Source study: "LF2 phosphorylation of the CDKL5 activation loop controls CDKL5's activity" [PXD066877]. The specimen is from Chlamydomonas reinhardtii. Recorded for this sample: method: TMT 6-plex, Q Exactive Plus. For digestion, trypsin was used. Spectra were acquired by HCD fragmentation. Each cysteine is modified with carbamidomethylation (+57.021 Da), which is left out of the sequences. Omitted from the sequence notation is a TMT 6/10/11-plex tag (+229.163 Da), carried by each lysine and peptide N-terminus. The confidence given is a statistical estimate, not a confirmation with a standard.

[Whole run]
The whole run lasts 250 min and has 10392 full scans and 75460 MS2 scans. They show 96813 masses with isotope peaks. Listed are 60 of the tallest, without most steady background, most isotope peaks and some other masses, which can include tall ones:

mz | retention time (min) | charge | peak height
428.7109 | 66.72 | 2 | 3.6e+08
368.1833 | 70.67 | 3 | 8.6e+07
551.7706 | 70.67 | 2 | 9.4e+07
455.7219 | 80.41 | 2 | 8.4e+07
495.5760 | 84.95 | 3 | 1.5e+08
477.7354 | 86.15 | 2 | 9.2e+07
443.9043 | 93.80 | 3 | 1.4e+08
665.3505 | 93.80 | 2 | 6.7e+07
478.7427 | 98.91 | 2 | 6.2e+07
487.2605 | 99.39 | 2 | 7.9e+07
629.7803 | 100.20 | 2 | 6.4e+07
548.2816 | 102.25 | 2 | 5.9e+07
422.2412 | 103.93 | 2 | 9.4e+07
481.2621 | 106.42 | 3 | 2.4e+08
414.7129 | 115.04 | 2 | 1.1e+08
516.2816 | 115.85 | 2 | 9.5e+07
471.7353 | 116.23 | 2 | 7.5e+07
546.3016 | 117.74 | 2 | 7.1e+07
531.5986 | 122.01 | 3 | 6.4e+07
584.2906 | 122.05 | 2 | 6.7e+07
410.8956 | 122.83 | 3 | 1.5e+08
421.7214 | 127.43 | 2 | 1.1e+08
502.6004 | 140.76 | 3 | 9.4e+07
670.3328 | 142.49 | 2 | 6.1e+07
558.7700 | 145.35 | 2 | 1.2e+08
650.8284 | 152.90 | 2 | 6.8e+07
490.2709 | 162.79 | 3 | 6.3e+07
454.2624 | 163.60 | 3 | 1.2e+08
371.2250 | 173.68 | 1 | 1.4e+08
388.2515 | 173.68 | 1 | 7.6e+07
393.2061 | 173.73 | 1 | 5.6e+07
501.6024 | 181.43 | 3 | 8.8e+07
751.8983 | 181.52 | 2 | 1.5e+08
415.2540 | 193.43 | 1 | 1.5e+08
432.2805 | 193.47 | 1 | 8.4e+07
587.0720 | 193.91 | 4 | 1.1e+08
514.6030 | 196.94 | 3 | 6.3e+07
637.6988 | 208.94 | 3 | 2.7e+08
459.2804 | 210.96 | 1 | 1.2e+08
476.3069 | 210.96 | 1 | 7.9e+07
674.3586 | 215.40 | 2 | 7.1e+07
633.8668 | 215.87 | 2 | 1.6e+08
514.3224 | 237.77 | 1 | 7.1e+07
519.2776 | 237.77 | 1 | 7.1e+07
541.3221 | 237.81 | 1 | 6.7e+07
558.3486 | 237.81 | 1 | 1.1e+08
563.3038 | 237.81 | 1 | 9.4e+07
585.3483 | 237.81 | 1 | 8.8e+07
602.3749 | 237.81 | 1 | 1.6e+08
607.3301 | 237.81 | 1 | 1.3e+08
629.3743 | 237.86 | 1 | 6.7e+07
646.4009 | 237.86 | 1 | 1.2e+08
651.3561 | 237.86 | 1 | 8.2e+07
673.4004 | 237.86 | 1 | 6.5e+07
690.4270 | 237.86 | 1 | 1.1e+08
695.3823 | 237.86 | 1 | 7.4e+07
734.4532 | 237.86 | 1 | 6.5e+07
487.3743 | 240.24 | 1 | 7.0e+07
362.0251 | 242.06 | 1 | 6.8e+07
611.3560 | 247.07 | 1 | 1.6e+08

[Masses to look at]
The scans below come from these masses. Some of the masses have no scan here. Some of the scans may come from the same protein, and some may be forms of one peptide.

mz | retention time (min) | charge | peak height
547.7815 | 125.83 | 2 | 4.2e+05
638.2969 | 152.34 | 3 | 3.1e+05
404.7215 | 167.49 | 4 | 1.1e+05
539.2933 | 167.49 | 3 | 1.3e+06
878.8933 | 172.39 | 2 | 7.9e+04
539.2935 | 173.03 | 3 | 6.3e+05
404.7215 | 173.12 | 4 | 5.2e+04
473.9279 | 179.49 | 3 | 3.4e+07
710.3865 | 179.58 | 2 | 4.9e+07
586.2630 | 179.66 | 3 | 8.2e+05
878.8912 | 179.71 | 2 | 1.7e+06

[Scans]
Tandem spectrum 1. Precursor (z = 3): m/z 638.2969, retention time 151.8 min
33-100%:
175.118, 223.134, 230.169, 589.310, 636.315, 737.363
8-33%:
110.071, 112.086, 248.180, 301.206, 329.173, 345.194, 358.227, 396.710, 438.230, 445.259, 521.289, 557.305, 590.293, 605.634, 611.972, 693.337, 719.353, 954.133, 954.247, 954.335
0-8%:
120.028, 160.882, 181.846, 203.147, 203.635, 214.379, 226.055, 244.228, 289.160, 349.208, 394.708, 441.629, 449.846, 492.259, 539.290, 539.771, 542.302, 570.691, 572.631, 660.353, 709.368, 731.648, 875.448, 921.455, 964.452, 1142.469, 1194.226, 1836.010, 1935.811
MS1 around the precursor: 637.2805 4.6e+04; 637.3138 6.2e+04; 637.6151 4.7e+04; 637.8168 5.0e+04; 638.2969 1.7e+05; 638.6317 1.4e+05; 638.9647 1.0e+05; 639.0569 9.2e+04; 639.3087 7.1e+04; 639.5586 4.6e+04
Assignments: y_1 +R (175.118), y_4 +GGR (445.259), y_4++ (223.134), y_6++ +PD (329.173), b_1 +A (301.206), b_2 +G (358.227), b_3 +Y (521.289), b_4 +D (636.315), b_5 +T (737.363), y_11-H3PO4++ (539.771), y_12-H3PO4++ (590.293), b_5-H2O (719.353), a_5 (709.368), parent-H3PO4+++ (605.634), Imm-R-NH3 (112.086), intact tag (230.169)
Interpretation: AGYDTPPSGT(ph)PDGGRR
How sure: likely
Not ruled out: AGYDTPPS(ph)GTPDGGRR (unlikely)
The fragments leave the site open.

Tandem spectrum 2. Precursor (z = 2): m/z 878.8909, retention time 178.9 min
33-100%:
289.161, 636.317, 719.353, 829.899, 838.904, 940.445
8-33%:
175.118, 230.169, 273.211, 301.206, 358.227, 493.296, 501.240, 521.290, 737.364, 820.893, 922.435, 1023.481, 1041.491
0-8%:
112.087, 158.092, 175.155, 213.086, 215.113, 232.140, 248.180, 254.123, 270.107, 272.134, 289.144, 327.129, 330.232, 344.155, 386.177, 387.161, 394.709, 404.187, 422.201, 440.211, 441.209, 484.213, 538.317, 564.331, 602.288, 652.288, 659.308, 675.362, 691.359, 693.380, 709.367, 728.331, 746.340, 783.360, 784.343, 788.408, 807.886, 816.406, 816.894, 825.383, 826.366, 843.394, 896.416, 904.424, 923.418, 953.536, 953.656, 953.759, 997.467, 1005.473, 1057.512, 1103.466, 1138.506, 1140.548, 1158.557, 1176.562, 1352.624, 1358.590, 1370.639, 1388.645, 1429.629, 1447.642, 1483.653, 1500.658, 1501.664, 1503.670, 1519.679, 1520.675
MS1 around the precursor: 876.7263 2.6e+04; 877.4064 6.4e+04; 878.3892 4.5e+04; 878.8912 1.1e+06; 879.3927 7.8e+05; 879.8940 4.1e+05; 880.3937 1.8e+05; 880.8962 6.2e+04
Assignments: y_1 +R (175.118), y_2 +G (232.140), y_3 +G (289.161), y_4 +D (404.187), y_5 +P (501.240), y_6 +T (602.288), y_7 +G (659.308), y_8 +S (746.340), y_9 +P (843.394), y_9++ (422.201), y_10 +P (940.445), b_1 +A (301.206), b_2 +G (358.227), b_3 +Y (521.290), b_4 +D (636.317), y_1-NH3 (158.092), y_2-NH3 (215.113), y_3-NH3 (272.134), y_4-H2O (386.177), y_4-NH3 (387.161), y_5-NH3 (484.213), y_8-H2O (728.331), y_9-H2O (825.383), y_9-NH3 (826.366), y_10-H2O (922.435), y_10-NH3 (923.418), y_11-H3PO4 (1023.481), y_12-H3PO4 (1138.506), y_14-H3PO4 (1358.590), b_5-H3PO4 (719.353), b_6-H3PO4 (816.406), b_9-H3PO4 (1057.512), b_10-H3PO4 (1158.557), b_12-H3PO4 (1370.639), a_1 (273.211), a_2 (330.232), a_3 (493.296), parent-H3PO4++ (829.899), internal-PD (213.086), internal-PDG (270.107), internal-PDGG (327.129), internal-PPSGT (440.211), Imm-R-NH3 (112.087), intact tag (230.169)
Interpretation: AGYDT(ph)PPSGTPDGGR
How sure: confident

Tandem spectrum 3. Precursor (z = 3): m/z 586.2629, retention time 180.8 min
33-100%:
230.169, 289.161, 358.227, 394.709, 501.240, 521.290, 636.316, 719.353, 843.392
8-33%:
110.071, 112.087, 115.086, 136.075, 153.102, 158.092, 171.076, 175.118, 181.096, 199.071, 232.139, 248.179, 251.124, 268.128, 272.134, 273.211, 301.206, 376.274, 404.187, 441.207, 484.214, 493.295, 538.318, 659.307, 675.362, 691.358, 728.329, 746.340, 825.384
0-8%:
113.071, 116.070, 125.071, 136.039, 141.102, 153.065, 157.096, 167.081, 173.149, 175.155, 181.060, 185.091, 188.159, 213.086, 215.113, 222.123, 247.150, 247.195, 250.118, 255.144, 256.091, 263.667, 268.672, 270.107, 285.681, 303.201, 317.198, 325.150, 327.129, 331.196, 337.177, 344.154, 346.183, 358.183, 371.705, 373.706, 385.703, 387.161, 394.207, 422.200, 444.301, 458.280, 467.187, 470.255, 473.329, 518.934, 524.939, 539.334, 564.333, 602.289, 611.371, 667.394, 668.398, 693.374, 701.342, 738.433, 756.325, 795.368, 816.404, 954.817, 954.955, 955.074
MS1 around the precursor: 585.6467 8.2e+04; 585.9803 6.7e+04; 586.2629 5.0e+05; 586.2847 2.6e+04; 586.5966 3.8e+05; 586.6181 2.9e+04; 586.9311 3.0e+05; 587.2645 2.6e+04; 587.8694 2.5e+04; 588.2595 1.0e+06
The same neutral mass as scan 2, at another charge, but 2 min later. The peaks in common include scan 2's y_3, y_4, y_5, y_6, y_7, y_8, y_9 and y_9++.
Assignments: y_1 +R (175.118), y_2 +G (232.139), y_3 +G (289.161), y_4 +D (404.187), y_5 +P (501.240), y_5++ (251.124), y_6 +T (602.289), y_7 +G (659.307), y_8 +S (746.340), y_9 +P (843.392), y_9++ (422.200), y_13+++ (467.187), b_1 +A (301.206), b_2 +G (358.227), b_3 +Y (521.290), b_4 +D (636.316), y_1-NH3 (158.092), y_2-NH3 (215.113), y_3-NH3 (272.134), y_4-NH3 (387.161), y_5-NH3 (484.214), y_8-H2O (728.329), y_9-H2O (825.384), b_5-H3PO4 (719.353), b_6-H3PO4 (816.404), a_1 (273.211), a_3 (493.295), internal-PS-CO (157.096), internal-PS-H2O (167.081), internal-PS (185.091), internal-PD (213.086), internal-PDG (270.107), internal-PDGG (327.129), Imm-R-NH3 (112.087), Imm-Y (136.075), intact tag (230.169)
Interpretation: AGYDT(ph)PPSGTPDGGR
How sure: confident

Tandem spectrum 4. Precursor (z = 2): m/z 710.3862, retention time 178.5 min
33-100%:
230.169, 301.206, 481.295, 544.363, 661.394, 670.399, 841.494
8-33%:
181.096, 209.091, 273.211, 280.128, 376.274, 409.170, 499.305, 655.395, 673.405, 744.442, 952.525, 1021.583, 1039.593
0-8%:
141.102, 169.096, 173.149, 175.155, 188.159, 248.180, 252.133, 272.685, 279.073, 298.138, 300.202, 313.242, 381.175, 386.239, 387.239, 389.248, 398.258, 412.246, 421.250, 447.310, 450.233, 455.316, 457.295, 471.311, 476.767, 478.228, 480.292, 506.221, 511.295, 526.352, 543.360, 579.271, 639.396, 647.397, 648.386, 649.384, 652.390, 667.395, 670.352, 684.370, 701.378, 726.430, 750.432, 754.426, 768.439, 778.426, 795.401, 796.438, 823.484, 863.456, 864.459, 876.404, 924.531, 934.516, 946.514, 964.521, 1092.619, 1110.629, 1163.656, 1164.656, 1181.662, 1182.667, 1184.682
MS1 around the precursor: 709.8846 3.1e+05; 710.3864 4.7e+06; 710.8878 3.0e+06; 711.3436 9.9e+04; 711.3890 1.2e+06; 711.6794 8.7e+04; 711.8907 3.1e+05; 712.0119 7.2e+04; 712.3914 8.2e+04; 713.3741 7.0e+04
Assignments: y_1 +K (376.274), y_2 +A (447.310), y_3 +P (544.363), y_4 +E (673.405), y_5 +A (744.442), y_6 +P (841.494), y_6++ (421.250), b_1 +A (301.206), b_2 +P (398.258), b_3 +T(ph) (579.271), b_6 +PAE (876.404), y_3-H2O (526.352), y_4-H2O (655.395), y_5-H2O (726.430), y_6-H2O (823.484), y_6-H2O++ (412.246), y_7-H3PO4 (924.531), y_8-H3PO4 (1021.583), y_8-H3PO4++ (511.295), b_3-H3PO4 (481.295), b_5-H3PO4 (649.384), b_6-H3PO4 (778.426), b_8-H3PO4 (946.514), a_1 (273.211), parent-H3PO4++ (661.394), parent-H2O++ (701.378), internal-PA-CO (141.102), internal-PA (169.096), internal-PT(ph) (279.073), internal-PAE-H2O (280.128), internal-PAE (298.138), intact tag (230.169)
Interpretation: APT(ph)PAEPAK
How sure: confident

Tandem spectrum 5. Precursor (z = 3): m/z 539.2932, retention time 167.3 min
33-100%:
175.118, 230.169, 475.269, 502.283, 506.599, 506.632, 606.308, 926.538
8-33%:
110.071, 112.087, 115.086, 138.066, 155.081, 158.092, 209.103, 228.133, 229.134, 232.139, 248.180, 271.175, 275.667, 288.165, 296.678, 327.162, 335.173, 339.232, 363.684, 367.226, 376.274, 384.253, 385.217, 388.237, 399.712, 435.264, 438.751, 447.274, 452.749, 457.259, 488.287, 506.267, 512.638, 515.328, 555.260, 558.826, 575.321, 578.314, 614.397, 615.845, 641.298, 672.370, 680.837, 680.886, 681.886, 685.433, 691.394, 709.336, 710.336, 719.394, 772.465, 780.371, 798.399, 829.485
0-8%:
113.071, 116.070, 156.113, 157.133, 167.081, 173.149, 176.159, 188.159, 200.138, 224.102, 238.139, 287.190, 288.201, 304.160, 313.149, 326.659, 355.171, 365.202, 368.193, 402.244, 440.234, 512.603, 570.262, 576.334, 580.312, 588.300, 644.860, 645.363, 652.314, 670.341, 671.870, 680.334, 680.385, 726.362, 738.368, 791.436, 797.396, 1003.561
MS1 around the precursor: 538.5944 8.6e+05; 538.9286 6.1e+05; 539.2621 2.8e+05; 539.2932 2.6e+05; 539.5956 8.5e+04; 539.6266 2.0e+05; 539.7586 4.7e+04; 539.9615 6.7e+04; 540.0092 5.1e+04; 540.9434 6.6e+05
Assignments: y_1 +R (175.118), y_2 +L (288.201), y_3 +N (402.244), y_4 +I (515.328), y_5 +V (614.397), y_6 +A (685.433), y_7 +S (772.465), y_8 +G (829.485), y_9 +P (926.538), b_1 +H (367.226), y_1-NH3 (158.092), y_2-NH3 (271.175), y_3-NH3 (385.217), y_11-H3PO4++ (576.334), b_3-H3PO4++ (296.678), b_7-H3PO4++ (452.749), b_8-H3PO4 (1003.561), b_8-H3PO4++ (502.283), b_9-H3PO4++ (558.826), b_10-H3PO4++ (615.845), a_1 (339.232), parent-H3PO4+++ (506.632), internal-PGSA (313.149), Imm-H (110.071), Imm-R-NH3 (112.087), intact tag (230.169)
Interpretation: HS(ph)RPGSAVINLR
How sure: confident

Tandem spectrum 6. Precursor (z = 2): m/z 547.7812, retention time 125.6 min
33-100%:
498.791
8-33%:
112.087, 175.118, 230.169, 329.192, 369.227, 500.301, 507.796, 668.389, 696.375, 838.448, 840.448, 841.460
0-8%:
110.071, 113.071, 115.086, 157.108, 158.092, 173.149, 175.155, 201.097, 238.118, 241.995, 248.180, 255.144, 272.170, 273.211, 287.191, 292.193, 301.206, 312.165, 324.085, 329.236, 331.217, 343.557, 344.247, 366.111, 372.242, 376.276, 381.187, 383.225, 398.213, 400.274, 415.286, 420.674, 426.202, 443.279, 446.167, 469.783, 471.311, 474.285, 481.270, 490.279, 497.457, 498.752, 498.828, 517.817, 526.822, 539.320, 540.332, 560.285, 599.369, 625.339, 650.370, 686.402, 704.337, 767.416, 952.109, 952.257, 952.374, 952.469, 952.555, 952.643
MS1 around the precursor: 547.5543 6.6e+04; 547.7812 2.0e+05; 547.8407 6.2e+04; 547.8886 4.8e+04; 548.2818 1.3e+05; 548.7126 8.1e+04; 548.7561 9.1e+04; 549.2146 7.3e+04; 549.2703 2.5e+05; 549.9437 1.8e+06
Assignments: y_1 +R (175.118), y_3 +PG (329.192), b_1 +A (301.206), b_2 +A (372.242), b_3 +A (443.279), b_4 +G (500.301), b_5 +V (599.369), y_1-H2O (157.108), y_1-NH3 (158.092), y_3-NH3 (312.165), y_4-H3PO4 (398.213), y_7-H3PO4 (625.339), y_8-H3PO4 (696.375), b_6-H3PO4 (668.389), a_1 (273.211), a_2 (344.247), a_3 (415.286), parent-H3PO4++ (498.791), Imm-R-NH3 (112.087), intact tag (230.169)
Interpretation: AAAGVS(ph)PGR
How sure: confident

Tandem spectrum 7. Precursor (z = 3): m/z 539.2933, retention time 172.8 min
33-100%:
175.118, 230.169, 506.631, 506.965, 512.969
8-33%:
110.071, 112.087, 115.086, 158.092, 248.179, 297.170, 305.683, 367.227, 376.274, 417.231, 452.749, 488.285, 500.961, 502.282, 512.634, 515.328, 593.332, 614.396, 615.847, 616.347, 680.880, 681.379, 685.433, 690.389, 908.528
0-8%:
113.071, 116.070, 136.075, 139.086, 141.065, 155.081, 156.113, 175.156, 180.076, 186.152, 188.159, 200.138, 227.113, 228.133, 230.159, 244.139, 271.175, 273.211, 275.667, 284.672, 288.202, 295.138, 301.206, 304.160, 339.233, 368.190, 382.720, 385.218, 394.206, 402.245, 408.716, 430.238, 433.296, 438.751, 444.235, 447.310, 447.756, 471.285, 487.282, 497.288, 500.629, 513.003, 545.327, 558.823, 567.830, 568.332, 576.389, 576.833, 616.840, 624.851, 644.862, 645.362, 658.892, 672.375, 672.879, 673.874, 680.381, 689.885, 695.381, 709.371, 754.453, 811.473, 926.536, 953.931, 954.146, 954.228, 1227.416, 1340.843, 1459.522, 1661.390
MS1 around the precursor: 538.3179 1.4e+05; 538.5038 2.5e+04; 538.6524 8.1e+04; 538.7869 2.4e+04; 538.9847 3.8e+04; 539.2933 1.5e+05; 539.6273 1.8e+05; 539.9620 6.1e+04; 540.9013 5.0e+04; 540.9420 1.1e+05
Same precursor as scan 5, but 6 min later. A modification may sit on another residue here, which would move the fragments between the two sites. The peaks in common include that scan's b_1, y_1, y_2, y_3, y_4, y_5 and y_6.
Assignments: y_1 +R (175.118), y_2 +L (288.202), y_3 +N (402.245), y_4 +I (515.328), y_5 +V (614.396), y_6 +A (685.433), b_1 +H (367.227), b_3++ +SR (305.683), b_5++ +PG (382.720), y_1-NH3 (158.092), y_2-NH3 (271.175), y_3-NH3 (385.218), y_7-H3PO4 (754.453), y_8-H3PO4 (811.473), y_9-H3PO4 (908.528), b_3-NH3 (593.332), b_3-NH3++ (297.170), b_4-NH3 (690.389), b_6-H3PO4++ (417.231), b_7-H3PO4++ (452.749), b_8-H3PO4++ (502.282), b_9-H3PO4++ (558.823), b_10-H3PO4++ (615.847), a_1 (339.233), parent-H3PO4+++ (506.631), Imm-H (110.071), Imm-R-NH3 (112.087), intact tag (230.169), parent-H3PO4+++ M+1 (506.965), b_10-H3PO4++ M+1 (616.347)
Interpretation: HSRPGS(ph)AVINLR
How sure: confident

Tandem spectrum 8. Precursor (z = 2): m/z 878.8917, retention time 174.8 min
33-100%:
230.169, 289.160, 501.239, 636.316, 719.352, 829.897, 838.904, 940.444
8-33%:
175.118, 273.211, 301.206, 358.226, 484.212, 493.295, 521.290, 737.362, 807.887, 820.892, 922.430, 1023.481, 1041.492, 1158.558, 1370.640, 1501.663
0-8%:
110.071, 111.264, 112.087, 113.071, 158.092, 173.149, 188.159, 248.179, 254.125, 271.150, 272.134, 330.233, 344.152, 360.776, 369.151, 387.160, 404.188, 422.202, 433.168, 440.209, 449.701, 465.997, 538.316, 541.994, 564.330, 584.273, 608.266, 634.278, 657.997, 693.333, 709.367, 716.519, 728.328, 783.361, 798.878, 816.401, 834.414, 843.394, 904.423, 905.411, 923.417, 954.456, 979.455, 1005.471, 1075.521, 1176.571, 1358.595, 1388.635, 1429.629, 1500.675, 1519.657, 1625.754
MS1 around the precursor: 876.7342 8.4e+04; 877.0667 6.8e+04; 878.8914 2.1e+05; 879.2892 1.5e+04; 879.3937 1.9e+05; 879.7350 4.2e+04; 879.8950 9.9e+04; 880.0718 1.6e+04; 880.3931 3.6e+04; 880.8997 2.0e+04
The same precursor as scan 2, but 4 min earlier. A modification may sit on another residue here, which would move the fragments between the two sites. Recurring here: that scan's b_1, b_2, b_3, b_4, y_1, y_3, y_4 and y_5.
Assignments: y_1 +R (175.118), y_3 +GG (289.160), y_4 +D (404.188), y_5 +P (501.239), b_1 +A (301.206), b_2 +G (358.226), b_3 +Y (521.290), b_4 +D (636.316), b_5 +T (737.362), b_6 +P (834.414), b_9 +PSG (1075.521), y_1-NH3 (158.092), y_3-H2O (271.150), y_3-NH3 (272.134), y_4-NH3 (387.160), y_5-NH3 (484.212), y_6-H3PO4 (584.273), y_8-H3PO4 (728.328), y_10-H3PO4 (922.430), y_11-H3PO4 (1023.481), y_14-H3PO4 (1358.595), b_5-H2O (719.352), b_6-H2O (816.401), b_10-H3PO4 (1158.558), b_12-H3PO4 (1370.640), a_1 (273.211), a_2 (330.233), a_3 (493.295), a_5 (709.367), parent-H3PO4++ (829.897), Imm-R-NH3 (112.087), intact tag (230.169)
Interpretation: AGYDTPPSGT(ph)PDGGR
How sure: likely
Not ruled out: AGYDT(ph)PPSGTPDGGR (unlikely)
The fragments leave the site open.

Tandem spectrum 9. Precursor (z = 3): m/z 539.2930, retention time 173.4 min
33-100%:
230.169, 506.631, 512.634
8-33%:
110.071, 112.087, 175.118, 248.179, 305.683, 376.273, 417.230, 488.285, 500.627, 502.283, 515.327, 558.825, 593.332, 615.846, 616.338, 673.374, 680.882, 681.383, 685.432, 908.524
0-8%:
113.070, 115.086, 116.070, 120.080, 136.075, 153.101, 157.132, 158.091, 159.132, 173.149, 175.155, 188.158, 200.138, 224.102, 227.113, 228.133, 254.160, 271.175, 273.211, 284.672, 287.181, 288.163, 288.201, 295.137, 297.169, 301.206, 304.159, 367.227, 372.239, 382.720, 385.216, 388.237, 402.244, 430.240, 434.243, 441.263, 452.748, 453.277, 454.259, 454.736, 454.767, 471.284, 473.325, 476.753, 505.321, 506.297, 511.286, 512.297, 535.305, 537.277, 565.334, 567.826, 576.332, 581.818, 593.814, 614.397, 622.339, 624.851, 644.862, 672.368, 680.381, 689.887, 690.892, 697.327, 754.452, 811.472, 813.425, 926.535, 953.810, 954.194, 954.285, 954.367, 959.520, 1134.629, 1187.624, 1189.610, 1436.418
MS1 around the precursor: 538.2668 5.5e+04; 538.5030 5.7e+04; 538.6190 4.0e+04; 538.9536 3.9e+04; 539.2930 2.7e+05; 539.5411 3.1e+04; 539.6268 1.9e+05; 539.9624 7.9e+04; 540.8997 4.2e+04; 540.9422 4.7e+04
The same precursor as scan 5, but 6 min later. A modification may sit on another residue here, which would move the fragments between the two sites. The peaks in common include scan 5's b_1, y_1, y_2, y_3, y_4, y_5 and y_6.
Assignments: y_1 +R (175.118), y_2 +L (288.201), y_3 +N (402.244), y_4 +I (515.327), y_5 +V (614.397), y_6 +A (685.432), b_1 +H (367.227), b_2 +S (454.259), b_3++ +R (305.683), b_5++ +PG (382.720), y_1-NH3 (158.091), y_2-NH3 (271.175), y_3-NH3 (385.216), y_7-H3PO4 (754.452), y_8-H3PO4 (811.472), y_9-H3PO4 (908.524), y_9-H3PO4++ (454.767), y_11-H3PO4++ (576.332), b_3-NH3 (593.332), b_3-NH3++ (297.169), b_6-H3PO4++ (417.230), b_7-H3PO4++ (452.748), b_8-H3PO4++ (502.283), b_9-H3PO4++ (558.825), b_10-H3PO4++ (615.846), parent-H3PO4+++ (506.631), internal-IN-CO (200.138), internal-IN (228.133), internal-RP (254.160), Imm-H (110.071), Imm-R-NH3 (112.087), intact tag (230.169)
Interpretation: HSRPGS(ph)AVINLR
How sure: confident

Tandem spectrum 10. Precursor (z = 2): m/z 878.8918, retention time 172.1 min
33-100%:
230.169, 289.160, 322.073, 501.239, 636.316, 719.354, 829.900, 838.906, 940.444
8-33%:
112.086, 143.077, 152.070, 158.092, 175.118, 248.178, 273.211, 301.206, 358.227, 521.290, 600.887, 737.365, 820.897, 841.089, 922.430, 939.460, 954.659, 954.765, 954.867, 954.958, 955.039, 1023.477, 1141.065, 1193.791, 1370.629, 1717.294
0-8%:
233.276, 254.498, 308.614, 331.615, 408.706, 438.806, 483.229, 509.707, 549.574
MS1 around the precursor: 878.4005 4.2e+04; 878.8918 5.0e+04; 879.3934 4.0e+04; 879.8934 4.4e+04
Same precursor as scan 2, but 7 min earlier. Shared peaks include that scan's b_1, b_2, b_3, b_4, y_1, y_3, y_5 and y_10.
Assignments: y_1 +R (175.118), y_3 +GG (289.160), y_5 +PD (501.239), y_10 (940.444), b_1 +A (301.206), b_2 +G (358.227), b_3 +Y (521.290), b_4 +D (636.316), y_1-NH3 (158.092), y_5-H2O (483.229), y_10-H2O (922.430), y_11-H3PO4 (1023.477), b_5-H3PO4 (719.354), b_12-H3PO4 (1370.629), a_1 (273.211), parent-H3PO4++ (829.900), Imm-R-NH3 (112.086), intact tag (230.169)
Interpretation: AGYDT(ph)PPSGTPDGGR
How sure: possible
Not ruled out: AGYDTPPSGT(ph)PDGGR (unlikely); AGYDTPPS(ph)GTPDGGR (unlikely)
The fragments leave the site open.

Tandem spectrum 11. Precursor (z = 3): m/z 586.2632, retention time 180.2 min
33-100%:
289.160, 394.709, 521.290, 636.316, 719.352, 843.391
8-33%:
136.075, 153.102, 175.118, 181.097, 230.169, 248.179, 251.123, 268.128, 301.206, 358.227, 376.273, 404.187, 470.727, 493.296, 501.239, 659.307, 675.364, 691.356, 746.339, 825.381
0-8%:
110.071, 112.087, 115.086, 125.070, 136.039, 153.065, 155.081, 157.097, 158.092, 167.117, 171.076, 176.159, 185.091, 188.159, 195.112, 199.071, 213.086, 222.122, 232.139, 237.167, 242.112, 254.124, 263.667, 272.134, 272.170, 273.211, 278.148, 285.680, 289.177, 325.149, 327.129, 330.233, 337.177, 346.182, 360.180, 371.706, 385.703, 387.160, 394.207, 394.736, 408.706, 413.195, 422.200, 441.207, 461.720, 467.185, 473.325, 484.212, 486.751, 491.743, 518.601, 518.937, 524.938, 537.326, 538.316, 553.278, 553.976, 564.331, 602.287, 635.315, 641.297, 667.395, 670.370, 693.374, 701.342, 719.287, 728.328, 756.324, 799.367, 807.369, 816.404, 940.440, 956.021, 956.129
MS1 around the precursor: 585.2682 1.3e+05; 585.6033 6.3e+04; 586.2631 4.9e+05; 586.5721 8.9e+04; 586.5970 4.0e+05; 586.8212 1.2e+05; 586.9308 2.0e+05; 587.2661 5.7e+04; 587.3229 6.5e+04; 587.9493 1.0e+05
Same neutral mass as scan 2, in a different charge state. Recurring here: that scan's y_4, y_5, y_6, y_7, y_8, y_9, y_9++ and y_10.
Assignments: y_1 +R (175.118), y_2 +G (232.139), y_3 +G (289.160), y_4 +D (404.187), y_5 +P (501.239), y_5++ (251.123), y_6 +T (602.287), y_7 +G (659.307), y_8 +S (746.339), y_9 +P (843.391), y_9++ (422.200), y_10 +P (940.440), y_10++ (470.727), y_13+++ +YDT(ph) (467.185), b_1 +A (301.206), b_2 +G (358.227), b_3 +Y (521.290), b_4 +D (636.316), y_1-NH3 (158.092), y_3-NH3 (272.134), y_4-NH3 (387.160), y_5-NH3 (484.212), y_7-H2O (641.297), y_8-H2O (728.328), y_9-H2O (825.381), y_9-H2O++ (413.195), y_10-H2O++ (461.720), b_5-H3PO4 (719.352), b_6-H3PO4 (816.404), a_1 (273.211), a_2 (330.233), a_3 (493.296), internal-PS-CO (157.097), internal-PP-CO (167.117), internal-PS (185.091), internal-PP (195.112), internal-PD (213.086), internal-PSG (242.112), internal-PDGG (327.129), Imm-R-NH3 (112.087), Imm-Y (136.075), intact tag (230.169)
Interpretation: AGYDT(ph)PPSGTPDGGR
How sure: confident

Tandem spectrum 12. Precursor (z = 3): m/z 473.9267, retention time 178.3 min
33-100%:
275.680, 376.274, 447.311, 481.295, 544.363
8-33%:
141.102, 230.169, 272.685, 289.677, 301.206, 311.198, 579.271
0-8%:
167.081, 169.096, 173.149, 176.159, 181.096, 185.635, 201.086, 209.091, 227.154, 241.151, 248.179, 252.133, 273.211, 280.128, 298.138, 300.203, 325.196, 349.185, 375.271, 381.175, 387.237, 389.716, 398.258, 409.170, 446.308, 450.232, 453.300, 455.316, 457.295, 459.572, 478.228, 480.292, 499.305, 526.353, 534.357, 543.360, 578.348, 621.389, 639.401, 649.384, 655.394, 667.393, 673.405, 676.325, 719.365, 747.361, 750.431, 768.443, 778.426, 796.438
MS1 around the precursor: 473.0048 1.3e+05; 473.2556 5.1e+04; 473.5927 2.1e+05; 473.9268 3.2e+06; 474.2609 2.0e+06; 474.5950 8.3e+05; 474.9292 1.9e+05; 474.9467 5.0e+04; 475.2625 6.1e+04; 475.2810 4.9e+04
Same neutral mass as scan 4, in a different charge state and at about the same time. The peaks in common include scan 4's b_1, b_2, b_3, y_1, y_2, y_3 and y_4.
Assignments: y_1 +K (376.274), y_2 +A (447.311), y_3 +P (544.363), y_3++ (272.685), y_4 +E (673.405), b_1 +A (301.206), b_2 +P (398.258), b_3 +T(ph) (579.271), b_4 +P (676.325), b_5 +A (747.361), y_3-H2O (526.353), y_4-H2O (655.394), b_3-H3PO4 (481.295), b_4-H3PO4 (578.348), b_5-H3PO4 (649.384), b_6-H3PO4 (778.426), a_1 (273.211), a_5 (719.365), internal-PA-CO (141.102), internal-PA (169.096), internal-AE (201.086), internal-PAE-H2O (280.128), internal-PAE (298.138), intact tag (230.169)
Interpretation: APT(ph)PAEPAK
How sure: confident

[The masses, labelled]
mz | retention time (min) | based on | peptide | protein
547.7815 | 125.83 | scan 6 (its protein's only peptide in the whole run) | AAAGVS(ph)PGR | Uncharacterized protein (A0A2K3E7I9) (rests on one peptide)
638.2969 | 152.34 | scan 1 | AGYDTPPSGT(ph)PDGGRR (site uncertain) | CCDC113/CCDC96 coiled-coil domain-containing protein (A0A2K3DWC0)
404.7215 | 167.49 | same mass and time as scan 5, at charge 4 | HS(ph)RPGSAVINLR | CCDC113/CCDC96 coiled-coil domain-containing protein (A0A2K3DWC0)
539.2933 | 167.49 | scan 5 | HS(ph)RPGSAVINLR | CCDC113/CCDC96 coiled-coil domain-containing protein (A0A2K3DWC0)
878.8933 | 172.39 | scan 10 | AGYDT(ph)PPSGTPDGGR (site uncertain) | CCDC113/CCDC96 coiled-coil domain-containing protein (A0A2K3DWC0)
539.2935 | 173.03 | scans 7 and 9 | HSRPGS(ph)AVINLR | CCDC113/CCDC96 coiled-coil domain-containing protein (A0A2K3DWC0)
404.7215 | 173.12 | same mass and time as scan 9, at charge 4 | HSRPGS(ph)AVINLR | CCDC113/CCDC96 coiled-coil domain-containing protein (A0A2K3DWC0)
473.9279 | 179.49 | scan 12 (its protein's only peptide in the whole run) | APT(ph)PAEPAK | Uncharacterized protein (A8JGK2) (rests on one peptide)
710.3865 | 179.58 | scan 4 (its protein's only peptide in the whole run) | APT(ph)PAEPAK | Uncharacterized protein (A8JGK2) (rests on one peptide)
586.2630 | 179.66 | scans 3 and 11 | AGYDT(ph)PPSGTPDGGR | CCDC113/CCDC96 coiled-coil domain-containing protein (A0A2K3DWC0)
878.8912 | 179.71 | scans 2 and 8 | AGYDT(ph)PPSGTPDGGR | CCDC113/CCDC96 coiled-coil domain-containing protein (A0A2K3DWC0)

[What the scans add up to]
- Scans 1, 2, 3, 5, 7, 8, 9, 10 and 11: 3 peptides of CCDC113/CCDC96 coiled-coil domain-containing protein (CHLRE_03g160050v5, A0A2K3DWC0). These scans cover residues 42-57 and 95-106 of its 490 residues.